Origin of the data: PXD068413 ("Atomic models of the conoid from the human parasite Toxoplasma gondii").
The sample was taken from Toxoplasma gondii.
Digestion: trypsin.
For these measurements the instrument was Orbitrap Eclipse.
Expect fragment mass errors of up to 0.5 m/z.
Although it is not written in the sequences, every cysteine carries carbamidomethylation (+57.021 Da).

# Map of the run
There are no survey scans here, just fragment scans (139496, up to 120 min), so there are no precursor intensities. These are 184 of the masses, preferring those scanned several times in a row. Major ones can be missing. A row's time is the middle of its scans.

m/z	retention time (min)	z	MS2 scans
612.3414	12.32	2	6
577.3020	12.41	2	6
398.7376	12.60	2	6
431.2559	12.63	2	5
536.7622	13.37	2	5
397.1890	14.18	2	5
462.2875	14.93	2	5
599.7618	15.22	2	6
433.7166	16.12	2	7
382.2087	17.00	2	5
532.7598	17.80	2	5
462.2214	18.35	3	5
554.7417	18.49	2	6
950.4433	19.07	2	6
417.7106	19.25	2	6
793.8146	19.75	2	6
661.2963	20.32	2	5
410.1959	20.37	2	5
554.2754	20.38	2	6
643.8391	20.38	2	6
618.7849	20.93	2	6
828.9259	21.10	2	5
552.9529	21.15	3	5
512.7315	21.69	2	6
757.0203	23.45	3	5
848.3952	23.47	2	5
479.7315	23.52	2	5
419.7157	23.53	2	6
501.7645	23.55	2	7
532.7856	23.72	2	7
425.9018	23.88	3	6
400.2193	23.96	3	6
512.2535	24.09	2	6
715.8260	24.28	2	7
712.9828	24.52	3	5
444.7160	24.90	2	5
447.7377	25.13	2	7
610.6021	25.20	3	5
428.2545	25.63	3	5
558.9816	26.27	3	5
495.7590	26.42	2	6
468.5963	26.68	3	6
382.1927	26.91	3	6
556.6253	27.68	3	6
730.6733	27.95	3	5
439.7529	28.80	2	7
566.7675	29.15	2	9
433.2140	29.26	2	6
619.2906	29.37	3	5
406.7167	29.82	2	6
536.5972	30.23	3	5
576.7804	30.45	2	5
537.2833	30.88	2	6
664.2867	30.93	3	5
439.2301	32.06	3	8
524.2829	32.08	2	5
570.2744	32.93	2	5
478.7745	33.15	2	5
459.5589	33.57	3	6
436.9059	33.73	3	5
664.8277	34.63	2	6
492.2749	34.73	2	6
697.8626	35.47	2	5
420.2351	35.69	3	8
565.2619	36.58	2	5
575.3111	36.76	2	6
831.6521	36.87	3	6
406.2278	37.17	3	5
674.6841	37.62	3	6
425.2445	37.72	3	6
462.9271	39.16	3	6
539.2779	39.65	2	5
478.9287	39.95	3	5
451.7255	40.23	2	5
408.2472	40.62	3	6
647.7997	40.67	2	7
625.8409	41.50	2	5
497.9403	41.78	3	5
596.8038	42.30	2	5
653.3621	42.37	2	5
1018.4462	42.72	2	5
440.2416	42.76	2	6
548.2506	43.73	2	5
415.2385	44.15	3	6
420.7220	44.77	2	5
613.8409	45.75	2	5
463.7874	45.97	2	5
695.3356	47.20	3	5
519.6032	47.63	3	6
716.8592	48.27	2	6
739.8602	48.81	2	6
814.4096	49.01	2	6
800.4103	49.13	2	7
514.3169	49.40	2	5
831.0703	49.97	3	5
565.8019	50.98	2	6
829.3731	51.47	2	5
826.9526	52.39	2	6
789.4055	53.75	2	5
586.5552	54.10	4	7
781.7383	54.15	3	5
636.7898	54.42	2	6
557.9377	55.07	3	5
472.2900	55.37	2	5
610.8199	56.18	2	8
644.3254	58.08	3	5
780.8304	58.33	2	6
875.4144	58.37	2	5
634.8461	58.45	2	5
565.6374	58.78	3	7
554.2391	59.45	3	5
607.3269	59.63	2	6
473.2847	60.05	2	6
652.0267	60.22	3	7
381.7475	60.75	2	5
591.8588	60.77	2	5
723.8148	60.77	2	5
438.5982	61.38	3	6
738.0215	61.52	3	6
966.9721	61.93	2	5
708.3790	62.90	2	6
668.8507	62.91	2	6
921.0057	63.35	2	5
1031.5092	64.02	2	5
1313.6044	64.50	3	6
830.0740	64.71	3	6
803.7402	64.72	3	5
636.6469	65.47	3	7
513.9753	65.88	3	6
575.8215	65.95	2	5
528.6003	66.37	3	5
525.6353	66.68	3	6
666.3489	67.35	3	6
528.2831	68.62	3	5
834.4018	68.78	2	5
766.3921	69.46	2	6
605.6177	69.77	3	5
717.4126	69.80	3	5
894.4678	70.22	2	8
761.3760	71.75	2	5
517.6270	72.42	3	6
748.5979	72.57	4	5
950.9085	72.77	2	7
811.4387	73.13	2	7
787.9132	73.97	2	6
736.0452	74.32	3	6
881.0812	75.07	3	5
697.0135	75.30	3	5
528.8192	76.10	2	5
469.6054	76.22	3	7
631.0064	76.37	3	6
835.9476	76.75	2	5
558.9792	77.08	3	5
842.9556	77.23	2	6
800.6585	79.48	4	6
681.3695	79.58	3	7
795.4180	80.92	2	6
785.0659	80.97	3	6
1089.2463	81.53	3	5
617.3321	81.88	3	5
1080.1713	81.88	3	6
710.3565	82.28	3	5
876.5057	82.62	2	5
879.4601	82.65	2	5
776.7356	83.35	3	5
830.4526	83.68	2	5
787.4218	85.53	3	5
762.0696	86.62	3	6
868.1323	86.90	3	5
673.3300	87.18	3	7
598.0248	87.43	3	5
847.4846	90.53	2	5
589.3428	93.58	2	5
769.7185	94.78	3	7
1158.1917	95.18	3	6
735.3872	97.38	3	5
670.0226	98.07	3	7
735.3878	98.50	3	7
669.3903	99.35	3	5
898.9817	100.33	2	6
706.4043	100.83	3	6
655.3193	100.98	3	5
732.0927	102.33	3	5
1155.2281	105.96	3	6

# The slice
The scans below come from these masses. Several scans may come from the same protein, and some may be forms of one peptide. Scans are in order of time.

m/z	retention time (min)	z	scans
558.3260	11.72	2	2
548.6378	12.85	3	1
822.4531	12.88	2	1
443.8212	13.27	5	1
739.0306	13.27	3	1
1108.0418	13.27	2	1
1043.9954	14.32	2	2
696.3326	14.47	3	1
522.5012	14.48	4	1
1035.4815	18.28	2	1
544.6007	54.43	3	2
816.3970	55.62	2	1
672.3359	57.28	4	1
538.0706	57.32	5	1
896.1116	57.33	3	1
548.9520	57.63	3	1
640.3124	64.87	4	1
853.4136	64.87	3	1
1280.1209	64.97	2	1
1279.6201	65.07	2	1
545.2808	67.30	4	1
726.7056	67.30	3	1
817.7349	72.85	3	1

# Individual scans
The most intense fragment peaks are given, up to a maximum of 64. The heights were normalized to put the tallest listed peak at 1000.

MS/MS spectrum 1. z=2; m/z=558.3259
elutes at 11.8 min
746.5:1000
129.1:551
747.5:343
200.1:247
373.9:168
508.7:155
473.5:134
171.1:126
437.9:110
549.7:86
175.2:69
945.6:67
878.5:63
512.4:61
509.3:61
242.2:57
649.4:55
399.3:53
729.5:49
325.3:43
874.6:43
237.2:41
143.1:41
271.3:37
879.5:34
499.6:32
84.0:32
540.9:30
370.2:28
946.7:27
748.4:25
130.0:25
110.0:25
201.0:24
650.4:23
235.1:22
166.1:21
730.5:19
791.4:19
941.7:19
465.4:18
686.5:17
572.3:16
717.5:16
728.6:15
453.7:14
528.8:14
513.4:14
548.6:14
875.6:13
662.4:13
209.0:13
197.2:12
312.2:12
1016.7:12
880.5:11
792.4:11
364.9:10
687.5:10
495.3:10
Ion assignments:
175.2 y1+
312.2 y2+
399.3 y3+
512.4 y4+
649.4 y5+
325.3 y5++
746.5 y6+
373.9 y6++
874.6 y7+
437.9 y7++
945.6 y8+
473.5 y8++
508.7 y9++
171.1 b2+
242.2 b3+
370.2 b4+
717.5 b7+
729.5 y6-NH3+
143.1 a2+
549.7 parent-H2O++
110.0 Imm-H
513.4 y4+ M+1
650.4 y5+ M+1
730.5 y6-NH3+ M+1
747.5 y6+ M+1
875.6 y7+ M+1
946.7 y8+ M+1
Candidate: VAAKPHLSHR
Chance of being right: 99%
Not ruled out: none
Source protein: Uncharacterized protein (TGRH88_064090, A0A7J6JWB3)

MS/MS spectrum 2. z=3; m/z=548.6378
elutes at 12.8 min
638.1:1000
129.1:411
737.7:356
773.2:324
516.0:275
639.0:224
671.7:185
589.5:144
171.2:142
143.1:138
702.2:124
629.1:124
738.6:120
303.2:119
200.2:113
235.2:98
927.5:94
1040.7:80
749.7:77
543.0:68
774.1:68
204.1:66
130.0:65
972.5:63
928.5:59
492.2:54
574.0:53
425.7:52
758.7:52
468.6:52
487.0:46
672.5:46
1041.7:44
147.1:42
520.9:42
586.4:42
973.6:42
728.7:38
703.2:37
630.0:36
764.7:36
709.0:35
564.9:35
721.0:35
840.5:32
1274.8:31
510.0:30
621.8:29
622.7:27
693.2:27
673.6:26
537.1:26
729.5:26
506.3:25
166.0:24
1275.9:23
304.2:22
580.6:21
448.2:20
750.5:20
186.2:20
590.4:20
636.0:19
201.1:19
Relative to scan 1, the neutral mass is about 528.25 Da heavier. Shared peaks include scan 1's b2+. Shifted by that mass, divided by the ion's charge: scan 1's y2+ to 840.5 (y7+ here), y3+ to 927.5 (y8+ here), y4+ to 1040.7 (y9+ here), y5++ to 589.5 (y10++ here), y6+ to 1274.8 (y11+ here).
Ion assignments:
147.1 y1+
204.1 y2+
303.2 y3+
840.5 y7+
927.5 y8+
1040.7 y9+
520.9 y9++
589.5 y10++
1274.8 y11+
638.1 y11++
702.2 y12++
737.7 y13++
773.2 y14++
516.0 y14+++
171.2 b2+
671.7 b12++
721.0 b13++
129.1 y1-H2O+
186.2 y2-H2O+
629.1 y11-H2O++
586.4 b6-H2O+
143.1 a2+
928.5 y8+ M+1
1041.7 y9+ M+1
1275.9 y11+ M+1
Candidate: VAAKPHLSHREDVGK
Chance of being right: 99%
Not ruled out: none
Source protein: Uncharacterized protein (TGRH88_064090, A0A7J6JWB3)

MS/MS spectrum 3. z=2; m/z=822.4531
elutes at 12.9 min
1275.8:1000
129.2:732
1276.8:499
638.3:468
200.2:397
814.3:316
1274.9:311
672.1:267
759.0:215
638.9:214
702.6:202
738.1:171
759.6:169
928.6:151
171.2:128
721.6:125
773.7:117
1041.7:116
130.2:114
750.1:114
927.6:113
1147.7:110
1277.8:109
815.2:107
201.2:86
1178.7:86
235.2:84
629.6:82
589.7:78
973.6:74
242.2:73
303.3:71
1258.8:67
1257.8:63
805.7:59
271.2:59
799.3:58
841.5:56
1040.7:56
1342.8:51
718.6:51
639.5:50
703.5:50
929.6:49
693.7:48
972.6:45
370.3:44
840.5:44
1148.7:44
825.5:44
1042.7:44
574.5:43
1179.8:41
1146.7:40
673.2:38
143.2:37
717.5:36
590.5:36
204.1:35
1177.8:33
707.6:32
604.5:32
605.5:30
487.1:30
The same neutral mass as scan 2, in a different charge state and at about the same time. The peaks in common include scan 2's b2+, y2+, y3+, y7+, y8+, y9+, y11+ and y11++.
Ion assignments:
204.1 y2+
303.3 y3+
840.5 y7+
927.6 y8+
1040.7 y9+
1177.8 y10+
1274.9 y11+
638.3 y11++
171.2 b2+
242.2 b3+
370.3 b4+
604.5 b6+
717.5 b7+
129.2 y1-H2O+
1257.8 y11-NH3+
143.2 a2+
Candidate: VAAKPHLSHREDVGK
Chance of being right: 99%
Not ruled out: none
Source protein: Uncharacterized protein (TGRH88_064090, A0A7J6JWB3)

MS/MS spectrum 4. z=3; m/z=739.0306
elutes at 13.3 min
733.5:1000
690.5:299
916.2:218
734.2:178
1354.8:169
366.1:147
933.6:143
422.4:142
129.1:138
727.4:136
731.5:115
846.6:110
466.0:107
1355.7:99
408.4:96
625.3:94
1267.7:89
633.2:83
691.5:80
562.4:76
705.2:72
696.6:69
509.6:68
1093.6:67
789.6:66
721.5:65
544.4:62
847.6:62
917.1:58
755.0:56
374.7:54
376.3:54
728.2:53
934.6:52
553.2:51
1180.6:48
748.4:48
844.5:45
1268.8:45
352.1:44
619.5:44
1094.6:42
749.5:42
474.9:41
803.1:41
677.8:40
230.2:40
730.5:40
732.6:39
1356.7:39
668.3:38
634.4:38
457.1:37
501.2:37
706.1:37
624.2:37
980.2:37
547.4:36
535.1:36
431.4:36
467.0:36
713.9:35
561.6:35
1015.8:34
Ion assignments:
376.3 y3+
562.4 y5+
690.5 y7+
789.6 y8+
846.6 y9+
933.6 y10+
1093.6 y11+
547.4 y11++
1180.6 y12+
1267.7 y13+
1354.8 y14+
803.1 y16++
916.2 y18++
980.2 y19++
1015.8 y20++
748.4 b7+
374.7 b7++
431.4 b8++
474.9 b9++
713.9 b14++
544.4 y5-H2O+
625.3 y13-H2O++
730.5 b7-H2O+
731.5 b7-NH3+
844.5 b8-NH3+
466.0 b9-H2O++
422.4 b8-H2O++ or b12-H2O+++
633.2 b12-H2O++ or b12-NH3++
733.5 parent-H2O+++
691.5 y7+ M+1
732.6 b7-NH3+ M+1
847.6 y9+ M+1
934.6 y10+ M+1
1094.6 y11+ M+1
1268.8 y13+ M+1
1355.7 y14+ M+1
Candidate: QGAKPEHISSSCSGVGAGETKK
Chance of being right: 99%
Not ruled out: none
Source protein: Uncharacterized protein (TGRH88_064090, A0A7J6JWB3)

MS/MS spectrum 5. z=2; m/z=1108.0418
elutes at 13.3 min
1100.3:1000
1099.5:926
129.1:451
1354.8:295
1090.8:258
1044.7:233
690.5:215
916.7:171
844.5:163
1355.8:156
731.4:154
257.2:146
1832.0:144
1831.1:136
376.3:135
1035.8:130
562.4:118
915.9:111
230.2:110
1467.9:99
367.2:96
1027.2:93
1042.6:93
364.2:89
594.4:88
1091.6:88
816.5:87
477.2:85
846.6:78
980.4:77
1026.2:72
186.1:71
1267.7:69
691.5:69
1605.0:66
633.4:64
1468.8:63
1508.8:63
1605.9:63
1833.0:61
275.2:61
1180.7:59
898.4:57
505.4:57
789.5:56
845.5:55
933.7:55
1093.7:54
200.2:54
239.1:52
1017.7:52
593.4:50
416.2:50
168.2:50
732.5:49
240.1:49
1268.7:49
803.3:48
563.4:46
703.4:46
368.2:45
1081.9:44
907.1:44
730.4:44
The same neutral mass as scan 4, at another charge and at about the same time. The peaks in common include that scan's y9+, y10+, y11+, y12+, y13+, y14+, y16++ and y19++.
Ion assignments:
275.2 y2+
376.3 y3+
505.4 y4+
562.4 y5+
633.4 y6+
690.5 y7+
789.5 y8+
846.6 y9+
933.7 y10+
1093.7 y11+
1180.7 y12+
1267.7 y13+
1354.8 y14+
1467.9 y15+
1605.0 y16+
803.3 y16++
1831.1 y18+
980.4 y19++
186.1 b2+
257.2 b3+
1035.8 b10+
129.1 y1-H2O+
907.1 y18-H2O++
168.2 b2-H2O+
239.1 b3-H2O+
367.2 b4-H2O+
593.4 b6-H2O+
594.4 b6-NH3+
730.4 b7-H2O+
731.4 b7-NH3+
844.5 b8-NH3+
1017.7 b10-H2O+
1508.8 b15-NH3+
1099.5 parent-H2O++
563.4 y5+ M+1
691.5 y7+ M+1
732.5 b7-NH3+ M+1
845.5 b8-NH3+ M+1
1268.7 y13+ M+1
1355.8 y14+ M+1
1468.8 y15+ M+1
1605.9 y16+ M+1
1832.0 y18+ M+1
Candidate: QGAKPEHISSSCSGVGAGETKK
Chance of being right: 99%
Not ruled out: none
Source protein: Uncharacterized protein (TGRH88_064090, A0A7J6JWB3)

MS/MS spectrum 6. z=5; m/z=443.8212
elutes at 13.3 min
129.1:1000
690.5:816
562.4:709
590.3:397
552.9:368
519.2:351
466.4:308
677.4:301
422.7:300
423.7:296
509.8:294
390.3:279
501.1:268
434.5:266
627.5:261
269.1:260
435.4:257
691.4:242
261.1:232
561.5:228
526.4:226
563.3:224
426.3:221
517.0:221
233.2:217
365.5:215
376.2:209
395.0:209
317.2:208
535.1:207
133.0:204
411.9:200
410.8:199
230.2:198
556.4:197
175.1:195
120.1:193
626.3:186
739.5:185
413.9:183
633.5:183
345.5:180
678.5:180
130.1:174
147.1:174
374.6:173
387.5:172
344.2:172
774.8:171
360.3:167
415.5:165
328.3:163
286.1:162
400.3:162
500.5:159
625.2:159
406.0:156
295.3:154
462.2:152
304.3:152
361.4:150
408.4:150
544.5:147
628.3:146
The same neutral mass as scan 4, in a different charge state and at about the same time. Recurring here: that scan's y3+, y5+ and y7+.
Ion assignments:
147.1 y1+
376.2 y3+
562.4 y5+
633.5 y6+
690.5 y7+
552.9 b11-H2O++
129.1 y1-H2O+ or b3++
677.4 y20+++ or y14++
563.3 y5+ M+1
691.4 y7+ M+1
Candidate: QGAKPEHISSSCSGVGAGETKK
Chance of being right: 99%
Not ruled out: none
Source protein: Uncharacterized protein (TGRH88_064090, A0A7J6JWB3)

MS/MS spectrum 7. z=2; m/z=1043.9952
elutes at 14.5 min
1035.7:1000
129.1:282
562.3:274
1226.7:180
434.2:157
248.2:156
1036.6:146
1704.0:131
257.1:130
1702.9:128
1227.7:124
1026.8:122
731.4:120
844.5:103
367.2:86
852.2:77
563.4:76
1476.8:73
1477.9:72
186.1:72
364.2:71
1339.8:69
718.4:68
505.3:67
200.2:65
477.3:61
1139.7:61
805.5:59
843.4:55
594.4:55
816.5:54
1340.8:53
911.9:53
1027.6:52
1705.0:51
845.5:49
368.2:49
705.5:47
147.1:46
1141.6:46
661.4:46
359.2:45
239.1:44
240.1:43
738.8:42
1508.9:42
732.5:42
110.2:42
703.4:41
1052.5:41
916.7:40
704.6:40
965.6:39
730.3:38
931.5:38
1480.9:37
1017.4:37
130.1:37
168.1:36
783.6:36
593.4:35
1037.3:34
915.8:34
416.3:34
Relative to scan 5, this peptide measures about 128.09 Da lighter. Shared peaks include scan 5's b2+ and b3+. Moved by the same mass: scan 5's y2+ to 147.1 (y1+ here), y3+ to 248.2 (y2+ here), y5+ to 434.2 (y4+ here), y6+ to 505.3 (y5+ here), y7+ to 562.3 (y6+ here).
Ion assignments:
147.1 y1+
248.2 y2+
434.2 y4+
505.3 y5+
562.3 y6+
661.4 y7+
718.4 y8+
805.5 y9+
965.6 y10+
1052.5 y11+
1139.7 y12+
1226.7 y13+
1339.8 y14+
1476.8 y15+
1702.9 y17+
186.1 b2+
257.1 b3+
129.1 y1-H2O+
359.2 y3-H2O+
416.3 y4-H2O+
168.1 b2-H2O+
239.1 b3-H2O+
367.2 b4-H2O+
593.4 b6-H2O+
594.4 b6-NH3+
731.4 b7-NH3+
844.5 b8-NH3+
931.5 b9-NH3+
1508.9 b15-NH3+
110.2 Imm-H
563.4 y6+ M+1
732.5 b7-NH3+ M+1
845.5 b8-NH3+ M+1
1227.7 y13+ M+1
1340.8 y14+ M+1
1477.9 y15+ M+1
1704.0 y17+ M+1
Candidate: QGAKPEHISSSCSGVGAGETK
Chance of being right: 99%
Not ruled out: none
Source protein: Uncharacterized protein (TGRH88_064090, A0A7J6JWB3)

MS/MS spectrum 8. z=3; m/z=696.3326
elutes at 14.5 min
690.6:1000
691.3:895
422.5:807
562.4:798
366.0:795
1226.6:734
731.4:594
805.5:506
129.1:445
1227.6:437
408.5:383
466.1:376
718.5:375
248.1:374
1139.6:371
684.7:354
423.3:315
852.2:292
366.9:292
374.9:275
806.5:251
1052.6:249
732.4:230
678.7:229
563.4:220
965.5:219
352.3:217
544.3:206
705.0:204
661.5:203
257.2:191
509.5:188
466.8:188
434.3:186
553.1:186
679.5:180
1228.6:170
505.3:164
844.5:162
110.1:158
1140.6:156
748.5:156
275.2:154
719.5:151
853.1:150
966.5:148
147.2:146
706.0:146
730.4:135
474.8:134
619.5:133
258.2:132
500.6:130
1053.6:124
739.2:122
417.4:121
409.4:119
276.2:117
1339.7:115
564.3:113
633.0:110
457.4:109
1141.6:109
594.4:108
The same neutral mass as scan 7, at another charge and at about the same time. Recurring here: scan 7's y7+, y8+, y9+, y10+, y11+, y12+, y13+ and y14+.
Ion assignments:
147.2 y1+
248.1 y2+
434.3 y4+
505.3 y5+
562.4 y6+
661.5 y7+
718.5 y8+
805.5 y9+
965.5 y10+
1052.6 y11+
1139.6 y12+
1226.6 y13+
1339.7 y14+
739.2 y15++
852.2 y17++
257.2 b3+
748.5 b7+
457.4 b13+++
544.3 y6-H2O+
594.4 b6-NH3+
731.4 b7-NH3+
844.5 b8-NH3+
553.1 b11-H2O++
633.0 b12-H2O++
705.0 b14-H2O++
129.1 y1-H2O+ or b3++
374.9 b7++ or b11+++
509.5 b10-H2O++ or b15+++
690.6 parent-H2O+++
110.1 Imm-H
563.4 y6+ M+1
719.5 y8+ M+1
732.4 b7-NH3+ M+1
806.5 y9+ M+1
966.5 y10+ M+1
1053.6 y11+ M+1
1140.6 y12+ M+1
1227.6 y13+ M+1
Candidate: QGAKPEHISSSCSGVGAGETK
Chance of being right: 99%
Not ruled out: none
Source protein: Uncharacterized protein (TGRH88_064090, A0A7J6JWB3)

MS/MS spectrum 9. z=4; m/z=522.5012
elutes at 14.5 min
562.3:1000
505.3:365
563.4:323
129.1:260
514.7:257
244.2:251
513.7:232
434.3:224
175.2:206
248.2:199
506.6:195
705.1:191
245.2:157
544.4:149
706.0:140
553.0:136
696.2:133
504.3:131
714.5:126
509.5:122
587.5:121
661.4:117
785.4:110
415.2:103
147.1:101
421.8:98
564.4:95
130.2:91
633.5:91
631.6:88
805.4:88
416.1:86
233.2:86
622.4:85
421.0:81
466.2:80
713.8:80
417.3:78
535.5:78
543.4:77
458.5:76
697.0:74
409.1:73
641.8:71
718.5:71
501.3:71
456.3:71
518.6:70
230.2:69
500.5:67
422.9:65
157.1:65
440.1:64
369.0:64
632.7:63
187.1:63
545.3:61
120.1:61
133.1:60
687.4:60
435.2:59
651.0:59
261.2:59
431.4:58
The same neutral mass as scan 7, in a different charge state and at about the same time. The peaks in common include scan 7's y1+, y2+, y4+, y5+, y6+, y7+, y8+ and y9+.
Ion assignments:
147.1 y1+
248.2 y2+
434.3 y4+
505.3 y5+
562.3 y6+
661.4 y7+
718.5 y8+
805.4 y9+
431.4 b8++
713.8 b14++
230.2 y2-H2O+
553.0 b11-H2O++
705.1 b14-H2O++
129.1 y1-H2O+ or b3++
509.5 b10-H2O++ or b15+++
435.2 y4+ M+1
563.4 y6+ M+1
Candidate: QGAKPEHISSSCSGVGAGETK
Chance of being right: 99%
Not ruled out: none
Source protein: Uncharacterized protein (TGRH88_064090, A0A7J6JWB3)

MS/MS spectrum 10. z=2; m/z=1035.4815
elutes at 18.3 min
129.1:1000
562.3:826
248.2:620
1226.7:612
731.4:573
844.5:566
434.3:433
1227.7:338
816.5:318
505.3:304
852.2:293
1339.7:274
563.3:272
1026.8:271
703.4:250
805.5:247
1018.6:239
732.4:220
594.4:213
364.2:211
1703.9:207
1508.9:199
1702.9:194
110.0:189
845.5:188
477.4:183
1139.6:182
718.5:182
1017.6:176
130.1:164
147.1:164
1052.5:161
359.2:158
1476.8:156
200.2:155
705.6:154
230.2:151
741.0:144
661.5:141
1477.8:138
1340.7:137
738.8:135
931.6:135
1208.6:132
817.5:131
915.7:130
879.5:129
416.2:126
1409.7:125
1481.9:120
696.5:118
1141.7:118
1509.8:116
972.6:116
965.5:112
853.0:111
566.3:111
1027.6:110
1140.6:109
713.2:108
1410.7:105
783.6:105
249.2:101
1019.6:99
Relative to scan 9, this peptide measures about 17.03 Da lighter. Shared peaks include scan 9's y1+, y2+, y4+, y5+, y6+, y7+, y8+ and y9+. Moved by the same mass, divided by the ion's charge: scan 9's b14++ to 705.6.
Ion assignments:
147.1 y1+
248.2 y2+
434.3 y4+
505.3 y5+
562.3 y6+
661.5 y7+
718.5 y8+
805.5 y9+
965.5 y10+
1052.5 y11+
1139.6 y12+
1226.7 y13+
1339.7 y14+
1476.8 y15+
1702.9 y17+
852.2 y17++
594.4 b6+
731.4 b7+
844.5 b8+
931.6 b9+
1018.6 b10+
1409.7 b14+
705.6 b14++
1508.9 b15+
783.6 b16++
129.1 y1-H2O+
230.2 y2-H2O+
359.2 y3-H2O+
416.2 y4-H2O+
1208.6 y13-H2O+
566.3 a6+
703.4 a7+
816.5 a8+
1026.8 parent-H2O++
110.0 Imm-H
563.3 y6+ M+1
732.4 b7+ M+1
845.5 b8+ M+1
1019.6 b10+ M+1
1140.6 y12+ M+1
1227.7 y13+ M+1
1340.7 y14+ M+1
1410.7 b14+ M+1
1477.8 y15+ M+1
1509.8 b15+ M+1
1703.9 y17+ M+1
Candidate: [Gln->pyro-Glu]-QGAKPEHISSSCSGVGAGETK
Chance of being right: 99%
Not ruled out: none
Source protein: Uncharacterized protein (TGRH88_064090, A0A7J6JWB3)

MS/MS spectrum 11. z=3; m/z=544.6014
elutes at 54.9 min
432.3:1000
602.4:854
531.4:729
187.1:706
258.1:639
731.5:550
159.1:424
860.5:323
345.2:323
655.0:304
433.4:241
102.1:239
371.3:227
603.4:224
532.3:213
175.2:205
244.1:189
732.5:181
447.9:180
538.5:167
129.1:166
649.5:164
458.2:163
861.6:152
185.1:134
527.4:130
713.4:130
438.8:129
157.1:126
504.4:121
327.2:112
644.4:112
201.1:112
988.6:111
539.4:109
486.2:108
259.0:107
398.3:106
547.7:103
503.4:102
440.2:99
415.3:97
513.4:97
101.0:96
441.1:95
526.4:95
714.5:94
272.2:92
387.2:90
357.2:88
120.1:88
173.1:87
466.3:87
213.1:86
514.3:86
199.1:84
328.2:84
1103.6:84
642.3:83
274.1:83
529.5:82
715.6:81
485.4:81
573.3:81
Ion assignments:
175.2 y1+
345.2 y3+
173.1 y3++
432.3 y4+
531.4 y5+
602.4 y6+
731.5 y7+
860.5 y8+
988.6 y9+
1103.6 y10+
187.1 b2+
258.1 b3+
371.3 b4+
458.2 b5+
644.4 b7+
415.3 y4-NH3+
513.4 y5-H2O+
159.1 a2+
433.4 y4+ M+1
532.3 y5+ M+1
603.4 y6+ M+1
732.5 y7+ M+1
861.6 y8+ M+1
Candidate: DAALSADQEEAVSGLR
Chance of being right: 99%
Not ruled out: none
Source protein: Uncharacterized protein (TGRH88_064090, A0A7J6JWB3)

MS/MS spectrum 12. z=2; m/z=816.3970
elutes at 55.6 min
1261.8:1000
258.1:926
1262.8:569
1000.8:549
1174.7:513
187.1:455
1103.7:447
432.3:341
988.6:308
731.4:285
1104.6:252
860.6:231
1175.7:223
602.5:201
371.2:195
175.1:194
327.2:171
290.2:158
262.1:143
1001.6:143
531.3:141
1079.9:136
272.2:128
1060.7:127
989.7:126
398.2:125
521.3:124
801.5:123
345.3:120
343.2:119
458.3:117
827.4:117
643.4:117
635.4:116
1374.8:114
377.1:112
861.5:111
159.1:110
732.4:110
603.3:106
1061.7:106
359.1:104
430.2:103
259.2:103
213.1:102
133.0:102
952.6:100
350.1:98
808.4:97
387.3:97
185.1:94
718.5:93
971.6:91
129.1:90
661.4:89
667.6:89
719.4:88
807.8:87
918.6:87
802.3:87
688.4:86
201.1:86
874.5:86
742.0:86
The same neutral mass as scan 11, at another charge. Shared peaks include scan 11's y3+, y4+, y5+, y6+, y7+, y8+, y9+ and y10+.
Ion assignments:
175.1 y1+
345.3 y3+
432.3 y4+
531.3 y5+
602.5 y6+
731.4 y7+
860.6 y8+
988.6 y9+
1103.7 y10+
1174.7 y11+
1261.8 y12+
1374.8 y13+
187.1 b2+
258.1 b3+
371.2 b4+
458.3 b5+
971.6 y9-NH3+
159.1 a2+
343.2 a4+
430.2 a5+
807.8 parent-H2O++
732.4 y7+ M+1
861.5 y8+ M+1
989.7 y9+ M+1
1104.6 y10+ M+1
1175.7 y11+ M+1
1262.8 y12+ M+1
Candidate: DAALSADQEEAVSGLR
Chance of being right: 99%
Not ruled out: none
Source protein: Uncharacterized protein (TGRH88_064090, A0A7J6JWB3)

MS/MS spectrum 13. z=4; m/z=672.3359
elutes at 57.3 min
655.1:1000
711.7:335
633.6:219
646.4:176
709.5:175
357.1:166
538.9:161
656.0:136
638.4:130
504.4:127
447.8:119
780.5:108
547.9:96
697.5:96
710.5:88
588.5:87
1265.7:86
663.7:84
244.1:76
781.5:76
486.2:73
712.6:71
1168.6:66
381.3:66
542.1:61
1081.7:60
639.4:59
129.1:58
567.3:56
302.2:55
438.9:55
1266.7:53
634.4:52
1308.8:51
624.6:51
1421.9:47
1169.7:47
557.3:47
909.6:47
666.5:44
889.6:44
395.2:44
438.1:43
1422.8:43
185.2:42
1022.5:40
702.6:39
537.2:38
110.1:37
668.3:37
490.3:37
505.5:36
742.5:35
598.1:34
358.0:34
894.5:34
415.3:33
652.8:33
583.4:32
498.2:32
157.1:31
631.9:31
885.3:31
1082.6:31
Ion assignments:
244.1 y2+
381.3 y3+
567.3 y4+
638.4 y5+
709.5 y6+
780.5 y7+
909.6 y8+
1081.7 y10+
1168.6 y11+
1265.7 y12+
633.6 y12++
894.5 b9+
447.8 b9++
504.4 b10++
547.9 b11++
1308.8 b13+
655.1 b13++
1421.9 b14+
711.7 b14++
889.6 b18++
538.9 b11-H2O++
588.5 b12-H2O++
702.6 b14-H2O++
110.1 Imm-H
639.4 y5+ M+1
710.5 y6+ M+1
1082.6 y10+ M+1
1169.7 y11+ M+1
1266.7 y12+ M+1
1422.8 b14+ M+1
Candidate: KGALGDHSQISVDIPSGDEAAAWHPK
Chance of being right: 99%
Not ruled out: none
Source protein: Uncharacterized protein (TGRH88_064090, A0A7J6JWB3)

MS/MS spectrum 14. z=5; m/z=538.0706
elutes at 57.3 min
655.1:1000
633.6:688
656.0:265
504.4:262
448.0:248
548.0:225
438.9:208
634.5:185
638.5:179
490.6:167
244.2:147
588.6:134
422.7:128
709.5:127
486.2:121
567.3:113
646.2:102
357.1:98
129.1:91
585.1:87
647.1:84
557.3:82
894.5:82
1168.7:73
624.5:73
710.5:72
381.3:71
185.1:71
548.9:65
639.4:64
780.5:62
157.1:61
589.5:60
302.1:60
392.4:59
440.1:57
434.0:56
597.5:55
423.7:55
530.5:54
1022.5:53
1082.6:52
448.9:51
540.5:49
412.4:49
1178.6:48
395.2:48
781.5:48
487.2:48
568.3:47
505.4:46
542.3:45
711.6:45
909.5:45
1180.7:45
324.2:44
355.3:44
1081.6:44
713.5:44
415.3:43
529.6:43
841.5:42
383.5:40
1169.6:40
The same neutral mass as scan 13, at another charge and at about the same time. Recurring here: scan 13's y4+, y5+, y6+, y7+, y8+, y10+, y11+ and y12++.
Ion assignments:
244.2 y2+
381.3 y3+
567.3 y4+
638.5 y5+
709.5 y6+
355.3 y6++
780.5 y7+
909.5 y8+
1081.6 y10+
1168.7 y11+
585.1 y11++
633.6 y12++
542.3 b6+
894.5 b9+
448.0 b9++
504.4 b10++
548.0 b11++
597.5 b12++
655.1 b13++
438.9 b9-H2O++
588.6 b12-H2O++
129.1 y1-H2O+ or b3++
646.2 b13-H2O++ or b13-NH3++
568.3 y4+ M+1
639.4 y5+ M+1
710.5 y6+ M+1
1169.6 y11+ M+1
Candidate: KGALGDHSQISVDIPSGDEAAAWHPK
Chance of being right: 99%
Not ruled out: none
Source protein: Uncharacterized protein (TGRH88_064090, A0A7J6JWB3)

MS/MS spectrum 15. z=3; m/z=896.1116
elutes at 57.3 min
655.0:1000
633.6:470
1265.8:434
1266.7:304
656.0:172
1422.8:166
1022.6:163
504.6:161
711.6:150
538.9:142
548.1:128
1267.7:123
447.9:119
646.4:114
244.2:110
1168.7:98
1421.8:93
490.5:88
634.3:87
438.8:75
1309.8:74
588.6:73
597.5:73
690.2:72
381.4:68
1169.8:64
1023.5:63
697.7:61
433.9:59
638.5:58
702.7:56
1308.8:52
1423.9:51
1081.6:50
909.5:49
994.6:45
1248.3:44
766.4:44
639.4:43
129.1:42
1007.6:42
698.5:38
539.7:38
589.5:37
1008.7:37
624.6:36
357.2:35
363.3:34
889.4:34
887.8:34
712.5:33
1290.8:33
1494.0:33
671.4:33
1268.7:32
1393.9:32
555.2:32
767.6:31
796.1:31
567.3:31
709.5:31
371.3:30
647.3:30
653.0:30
The same neutral mass as scan 13, at another charge and at about the same time. Shared peaks include that scan's y4+, y5+, y6+, y8+, y10+, y11+, y12+ and y12++.
Ion assignments:
244.2 y2+
381.4 y3+
567.3 y4+
638.5 y5+
709.5 y6+
909.5 y8+
1081.6 y10+
1168.7 y11+
1265.8 y12+
633.6 y12++
690.2 y13++
1494.0 y14+
766.4 b8+
447.9 b9++
1007.6 b10+
504.6 b10++
548.1 b11++
597.5 b12++
1308.8 b13+
655.0 b13++
1421.8 b14+
711.6 b14++
363.3 y3-H2O+
538.9 b11-H2O++
1290.8 b13-H2O+
1169.8 y11+ M+1
1266.7 y12+ M+1
Candidate: KGALGDHSQISVDIPSGDEAAAWHPK
Chance of being right: 99%
Not ruled out: none
Source protein: Uncharacterized protein (TGRH88_064090, A0A7J6JWB3)

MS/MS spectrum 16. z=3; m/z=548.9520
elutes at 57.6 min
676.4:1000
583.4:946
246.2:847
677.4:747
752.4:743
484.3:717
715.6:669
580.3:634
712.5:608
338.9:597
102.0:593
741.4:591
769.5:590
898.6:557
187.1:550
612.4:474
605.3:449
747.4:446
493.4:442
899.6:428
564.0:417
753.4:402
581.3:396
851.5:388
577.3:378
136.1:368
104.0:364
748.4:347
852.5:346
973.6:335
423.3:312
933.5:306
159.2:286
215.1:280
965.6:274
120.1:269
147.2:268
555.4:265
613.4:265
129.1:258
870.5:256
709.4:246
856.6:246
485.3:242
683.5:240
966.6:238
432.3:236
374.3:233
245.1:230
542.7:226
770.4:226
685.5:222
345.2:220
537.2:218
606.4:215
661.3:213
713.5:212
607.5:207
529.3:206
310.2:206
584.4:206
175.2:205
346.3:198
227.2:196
Ion assignments:
147.2 y1+
432.3 y3+
676.4 y5+
338.9 y5++
747.4 y6+
374.3 y6++
933.5 y8+
484.3 b4+
583.4 b5+
712.5 b6+
769.5 b7+
898.6 b8+
129.1 y1-H2O+
555.4 a5+
159.2 Imm-W
584.4 b5+ M+1
713.5 b6+ M+1
770.4 b7+ M+1
Candidate: IRVDVEGEAPM[Oxidation]VWK
Chance of being right: 99%
Not ruled out: none
Source protein: Uncharacterized protein (TGRH88_064090, A0A7J6JWB3)

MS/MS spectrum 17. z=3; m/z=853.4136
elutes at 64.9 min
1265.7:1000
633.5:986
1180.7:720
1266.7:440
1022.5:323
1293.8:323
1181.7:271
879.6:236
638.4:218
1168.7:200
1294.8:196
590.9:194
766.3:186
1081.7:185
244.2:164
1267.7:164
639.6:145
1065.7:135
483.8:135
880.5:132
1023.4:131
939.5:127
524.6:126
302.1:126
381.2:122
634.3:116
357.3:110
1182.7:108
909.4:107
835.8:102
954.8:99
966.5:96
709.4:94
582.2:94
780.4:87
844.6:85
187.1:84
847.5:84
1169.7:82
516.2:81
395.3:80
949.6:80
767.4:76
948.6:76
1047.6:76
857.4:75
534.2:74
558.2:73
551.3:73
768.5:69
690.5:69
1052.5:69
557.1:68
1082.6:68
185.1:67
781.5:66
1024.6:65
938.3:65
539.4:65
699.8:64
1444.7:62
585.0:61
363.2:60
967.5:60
Relative to scan 15, the neutral mass is about 128.09 Da lighter. The peaks in common include that scan's y2+, y3+, y6+, y10+, y11+, y12+ and y12++. Moved by the same mass, divided by the ion's charge: that scan's b10+ to 879.6 (b9+ here), b11++ to 483.8 (b10++ here), b13+ to 1180.7 (b12+ here), b13++ to 590.9 (b12++ here), b14+ to 1293.8 (b13+ here).
Ion assignments:
244.2 y2+
381.2 y3+
709.4 y6+
780.4 y7+
1081.7 y10+
1168.7 y11+
585.0 y11++
1265.7 y12+
633.5 y12++
551.3 b6+
766.3 b8+
879.6 b9+
966.5 b10+
483.8 b10++
1065.7 b11+
1180.7 b12+
590.9 b12++
1293.8 b13+
363.2 y3-H2O+
948.6 b10-H2O+
949.6 b10-NH3+
1047.6 b11-H2O+
638.4 y5+ or b7+
847.5 parent-H2O+++
767.4 b8+ M+1
880.5 b9+ M+1
967.5 b10+ M+1
1082.6 y10+ M+1
1169.7 y11+ M+1
1181.7 b12+ M+1
1266.7 y12+ M+1
1294.8 b13+ M+1
Candidate: GALGDHSQISVDIPSGDEAAAWHPK
Chance of being right: 99%
Not ruled out: none
Source protein: Uncharacterized protein (TGRH88_064090, A0A7J6JWB3)

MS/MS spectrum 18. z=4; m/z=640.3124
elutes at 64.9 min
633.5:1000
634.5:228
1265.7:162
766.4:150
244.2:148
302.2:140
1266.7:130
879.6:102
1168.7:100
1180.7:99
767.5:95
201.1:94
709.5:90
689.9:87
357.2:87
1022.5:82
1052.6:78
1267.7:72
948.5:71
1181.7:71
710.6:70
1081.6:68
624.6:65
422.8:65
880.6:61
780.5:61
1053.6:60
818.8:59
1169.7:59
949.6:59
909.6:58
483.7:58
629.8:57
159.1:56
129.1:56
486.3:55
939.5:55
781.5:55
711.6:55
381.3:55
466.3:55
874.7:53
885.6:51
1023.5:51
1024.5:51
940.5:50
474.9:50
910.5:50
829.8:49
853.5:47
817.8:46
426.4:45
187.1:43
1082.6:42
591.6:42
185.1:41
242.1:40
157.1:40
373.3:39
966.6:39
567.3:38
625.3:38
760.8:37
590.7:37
The same neutral mass as scan 17, at another charge and at about the same time. Recurring here: that scan's y2+, y3+, y6+, y7+, y10+, y11+, y12+ and y12++.
Ion assignments:
244.2 y2+
381.3 y3+
567.3 y4+
709.5 y6+
780.5 y7+
909.6 y8+
1081.6 y10+
1168.7 y11+
1265.7 y12+
633.5 y12++
689.9 y13++
129.1 b2+
242.1 b3+
766.4 b8+
879.6 b9+
966.6 b10+
1180.7 b12+
948.5 b10-H2O+
159.1 Imm-W
767.5 b8+ M+1
880.6 b9+ M+1
1082.6 y10+ M+1
1169.7 y11+ M+1
1181.7 b12+ M+1
1266.7 y12+ M+1
Candidate: GALGDHSQISVDIPSGDEAAAWHPK
Chance of being right: 99%
Not ruled out: none
Source protein: Uncharacterized protein (TGRH88_064090, A0A7J6JWB3)

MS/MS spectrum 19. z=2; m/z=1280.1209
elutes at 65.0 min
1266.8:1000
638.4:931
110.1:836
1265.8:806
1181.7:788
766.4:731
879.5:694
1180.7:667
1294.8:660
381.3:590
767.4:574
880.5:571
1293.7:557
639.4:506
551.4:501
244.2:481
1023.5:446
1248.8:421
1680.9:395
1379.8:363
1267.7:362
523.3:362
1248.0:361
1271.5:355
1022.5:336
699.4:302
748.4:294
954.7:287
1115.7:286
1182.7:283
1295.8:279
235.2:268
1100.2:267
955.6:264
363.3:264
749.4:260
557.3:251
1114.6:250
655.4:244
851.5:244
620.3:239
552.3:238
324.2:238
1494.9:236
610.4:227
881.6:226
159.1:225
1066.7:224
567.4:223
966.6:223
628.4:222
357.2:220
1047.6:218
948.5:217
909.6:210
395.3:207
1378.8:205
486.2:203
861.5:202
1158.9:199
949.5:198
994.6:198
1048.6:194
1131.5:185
Ion assignments:
244.2 y2+
381.3 y3+
567.4 y4+
909.6 y8+
1265.8 y12+
1378.8 y13+
551.4 b6+
766.4 b8+
879.5 b9+
966.6 b10+
1180.7 b12+
1293.7 b13+
363.3 y3-H2O+
620.3 b7-H2O+
748.4 b8-H2O+
861.5 b9-H2O+
948.5 b10-H2O+
1047.6 b11-H2O+
523.3 a6+
610.4 a7+
851.5 a9+
638.4 y5+ or b7+
1271.5 parent-NH3++
110.1 Imm-H
159.1 Imm-W
552.3 b6+ M+1
Candidate: GALGDHSQISVDIPSGDEAAAWHPK at M+1
Chance of being right: 99%
Not ruled out: none
Source protein: Uncharacterized protein (TGRH88_064090, A0A7J6JWB3)

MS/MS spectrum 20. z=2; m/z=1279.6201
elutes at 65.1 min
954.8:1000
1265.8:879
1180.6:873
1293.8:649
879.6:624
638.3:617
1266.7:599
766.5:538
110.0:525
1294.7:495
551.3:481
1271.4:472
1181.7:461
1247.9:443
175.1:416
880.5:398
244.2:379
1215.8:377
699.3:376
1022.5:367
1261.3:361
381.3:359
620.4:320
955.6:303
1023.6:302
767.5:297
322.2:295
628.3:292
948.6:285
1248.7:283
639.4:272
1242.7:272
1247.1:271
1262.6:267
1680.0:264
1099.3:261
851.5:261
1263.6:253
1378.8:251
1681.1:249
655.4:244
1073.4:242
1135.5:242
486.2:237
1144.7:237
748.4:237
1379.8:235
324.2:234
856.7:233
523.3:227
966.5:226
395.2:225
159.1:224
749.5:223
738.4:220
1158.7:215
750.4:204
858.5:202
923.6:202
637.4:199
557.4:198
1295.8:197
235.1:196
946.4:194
Same neutral mass as scan 18, at another charge and at about the same time. The peaks in common include scan 18's b8+, b9+, b10+, b12+, y2+, y3+ and y12+.
Ion assignments:
244.2 y2+
381.3 y3+
1265.8 y12+
1378.8 y13+
1680.0 y16+
1073.4 y20++
1215.8 y23++
551.3 b6+
766.5 b8+
879.6 b9+
966.5 b10+
1180.6 b12+
1293.8 b13+
620.4 y5-H2O+
748.4 b8-H2O+
948.6 b10-H2O+
523.3 a6+
851.5 a9+
638.3 b7+ or y5+
738.4 a8+ or y14-H2O++
110.0 Imm-H
159.1 Imm-W
767.5 b8+ M+1
880.5 b9+ M+1
1181.7 b12+ M+1
1266.7 y12+ M+1
1294.7 b13+ M+1
1379.8 y13+ M+1
1681.1 y16+ M+1
Candidate: GALGDHSQISVDIPSGDEAAAWHPK
Chance of being right: 99%
Not ruled out: none
Source protein: Uncharacterized protein (TGRH88_064090, A0A7J6JWB3)

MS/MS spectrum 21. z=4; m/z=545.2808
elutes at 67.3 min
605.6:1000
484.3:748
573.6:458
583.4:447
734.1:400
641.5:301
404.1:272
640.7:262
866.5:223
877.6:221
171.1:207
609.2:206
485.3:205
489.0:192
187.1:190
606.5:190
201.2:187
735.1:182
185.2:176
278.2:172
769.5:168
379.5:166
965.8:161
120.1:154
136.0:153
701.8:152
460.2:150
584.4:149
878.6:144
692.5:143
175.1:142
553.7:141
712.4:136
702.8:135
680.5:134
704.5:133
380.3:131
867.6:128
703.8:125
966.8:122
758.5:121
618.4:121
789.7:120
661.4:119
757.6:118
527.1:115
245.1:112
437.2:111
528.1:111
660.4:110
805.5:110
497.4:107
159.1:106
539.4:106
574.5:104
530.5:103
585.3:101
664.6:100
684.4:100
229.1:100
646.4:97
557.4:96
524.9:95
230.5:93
Against scan 16, the neutral mass is about 533.26 Da heavier. Shared peaks include that scan's b4+, b5+, b6+ and b7+. Shifted by that mass, divided by the ion's charge: that scan's y1+ to 680.5 (y5+ here), y5++ to 605.6 (y9++ here).
Ion assignments:
175.1 y1+
437.2 y3+
680.5 y5+
866.5 y6+
605.6 y9++
734.1 y12++
185.2 b3++
484.3 b4+
583.4 b5+
712.4 b6+
769.5 b7+
684.4 a6+
159.1 Imm-W
584.4 b5+ M+1
867.6 y6+ M+1
Candidate: IRVDVEGEAPM[Oxidation]VWKDVYR
Chance of being right: 99%
Not ruled out: none
Source protein: Uncharacterized protein (TGRH88_064090, A0A7J6JWB3)

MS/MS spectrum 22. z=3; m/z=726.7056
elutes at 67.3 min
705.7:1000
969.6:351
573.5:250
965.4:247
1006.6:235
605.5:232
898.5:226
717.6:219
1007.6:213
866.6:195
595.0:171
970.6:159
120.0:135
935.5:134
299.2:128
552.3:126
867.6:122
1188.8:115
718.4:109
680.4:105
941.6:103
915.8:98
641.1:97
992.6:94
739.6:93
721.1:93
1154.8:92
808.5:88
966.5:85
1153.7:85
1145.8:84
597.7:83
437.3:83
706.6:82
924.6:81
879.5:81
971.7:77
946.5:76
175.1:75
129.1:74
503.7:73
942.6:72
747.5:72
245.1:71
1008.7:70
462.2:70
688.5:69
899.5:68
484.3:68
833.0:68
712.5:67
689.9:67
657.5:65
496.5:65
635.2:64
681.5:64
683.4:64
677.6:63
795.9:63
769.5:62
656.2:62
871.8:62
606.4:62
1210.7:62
Same neutral mass as scan 21, in a different charge state and at about the same time. Shared peaks include scan 21's b4+, b6+, b7+, y1+, y3+, y5+, y6+ and y9++.
Ion assignments:
175.1 y1+
437.3 y3+
552.3 y4+
680.4 y5+
866.6 y6+
605.5 y9++
641.1 y10++
705.7 y11++
484.3 b4+
712.5 b6+
769.5 b7+
898.5 b8+
969.6 b9+
721.1 parent-H2O+++
867.6 y6+ M+1
899.5 b8+ M+1
970.6 b9+ M+1
Candidate: IRVDVEGEAPM[Oxidation]VWKDVYR
Chance of being right: 99%
Not ruled out: none
Source protein: Uncharacterized protein (TGRH88_064090, A0A7J6JWB3)

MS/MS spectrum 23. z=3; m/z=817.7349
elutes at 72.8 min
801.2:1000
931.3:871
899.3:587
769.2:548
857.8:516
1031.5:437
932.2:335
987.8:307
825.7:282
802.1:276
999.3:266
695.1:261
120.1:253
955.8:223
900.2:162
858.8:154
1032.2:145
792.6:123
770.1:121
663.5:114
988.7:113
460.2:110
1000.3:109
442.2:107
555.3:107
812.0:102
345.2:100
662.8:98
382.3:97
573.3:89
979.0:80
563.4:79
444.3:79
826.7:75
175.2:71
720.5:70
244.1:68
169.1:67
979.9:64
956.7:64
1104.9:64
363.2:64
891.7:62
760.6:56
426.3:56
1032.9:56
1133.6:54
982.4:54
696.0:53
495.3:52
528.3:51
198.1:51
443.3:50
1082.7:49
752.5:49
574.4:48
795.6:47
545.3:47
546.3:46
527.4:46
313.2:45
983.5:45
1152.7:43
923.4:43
Ion assignments:
175.2 y1+
695.1 y12++
752.5 y13++
801.2 y14++
857.8 y15++
987.8 y17++
1031.5 y18++
1104.9 y19++
244.1 b3+
760.6 b15++
313.2 y2-H2O+
169.1 b2-H2O+
460.2 b5-H2O+
363.2 a4+
573.3 y4-H2O+ or b6-H2O+
931.3 y16++ or b18++
812.0 parent-H2O+++
120.1 Imm-F
Candidate: EGGFSLFLPDTVNAAM[Oxidation]GHPYRR
Chance of being right: 99%
Not ruled out: none
Source protein: Uncharacterized protein (TGRH88_064090, A0A7J6JWB3)

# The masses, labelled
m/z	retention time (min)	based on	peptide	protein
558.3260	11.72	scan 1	VAAKPHLSHR	Uncharacterized protein (A0A7J6JWB3)
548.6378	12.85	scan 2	VAAKPHLSHREDVGK	Uncharacterized protein (A0A7J6JWB3)
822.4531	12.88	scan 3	VAAKPHLSHREDVGK	Uncharacterized protein (A0A7J6JWB3)
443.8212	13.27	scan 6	QGAKPEHISSSCSGVGAGETKK	Uncharacterized protein (A0A7J6JWB3)
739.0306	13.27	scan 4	QGAKPEHISSSCSGVGAGETKK	Uncharacterized protein (A0A7J6JWB3)
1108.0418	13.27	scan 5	QGAKPEHISSSCSGVGAGETKK	Uncharacterized protein (A0A7J6JWB3)
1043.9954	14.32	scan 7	QGAKPEHISSSCSGVGAGETK	Uncharacterized protein (A0A7J6JWB3)
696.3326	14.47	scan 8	QGAKPEHISSSCSGVGAGETK	Uncharacterized protein (A0A7J6JWB3)
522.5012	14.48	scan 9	QGAKPEHISSSCSGVGAGETK	Uncharacterized protein (A0A7J6JWB3)
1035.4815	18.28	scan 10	[Gln->pyro-Glu]-QGAKPEHISSSCSGVGAGETK	Uncharacterized protein (A0A7J6JWB3)
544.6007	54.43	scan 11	DAALSADQEEAVSGLR	Uncharacterized protein (A0A7J6JWB3)
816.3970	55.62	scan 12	DAALSADQEEAVSGLR	Uncharacterized protein (A0A7J6JWB3)
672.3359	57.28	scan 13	KGALGDHSQISVDIPSGDEAAAWHPK	Uncharacterized protein (A0A7J6JWB3)
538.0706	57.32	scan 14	KGALGDHSQISVDIPSGDEAAAWHPK	Uncharacterized protein (A0A7J6JWB3)
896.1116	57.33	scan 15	KGALGDHSQISVDIPSGDEAAAWHPK	Uncharacterized protein (A0A7J6JWB3)
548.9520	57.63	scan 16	IRVDVEGEAPM[Oxidation]VWK	Uncharacterized protein (A0A7J6JWB3)
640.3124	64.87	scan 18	GALGDHSQISVDIPSGDEAAAWHPK	Uncharacterized protein (A0A7J6JWB3)
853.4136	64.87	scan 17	GALGDHSQISVDIPSGDEAAAWHPK	Uncharacterized protein (A0A7J6JWB3)
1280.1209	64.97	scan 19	GALGDHSQISVDIPSGDEAAAWHPK at M+1	Uncharacterized protein (A0A7J6JWB3)
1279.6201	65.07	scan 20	GALGDHSQISVDIPSGDEAAAWHPK	Uncharacterized protein (A0A7J6JWB3)
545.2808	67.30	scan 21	IRVDVEGEAPM[Oxidation]VWKDVYR	Uncharacterized protein (A0A7J6JWB3)
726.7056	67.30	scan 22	IRVDVEGEAPM[Oxidation]VWKDVYR	Uncharacterized protein (A0A7J6JWB3)
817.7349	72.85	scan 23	EGGFSLFLPDTVNAAM[Oxidation]GHPYRR	Uncharacterized protein (A0A7J6JWB3)

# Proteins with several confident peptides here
- Scans 1, 2, 3, 4, 5, 6, 7, 8, 9, 10, 11, 12, 13, 14, 15, 16, 17, 18, 19, 20, 21, 22 and 23: 10 peptides of Uncharacterized protein (TGRH88_064090, A0A7J6JWB3). These scans cover residues 260-274, 300-315, 330-347, 350-396 and 410-431 of its 1193 residues.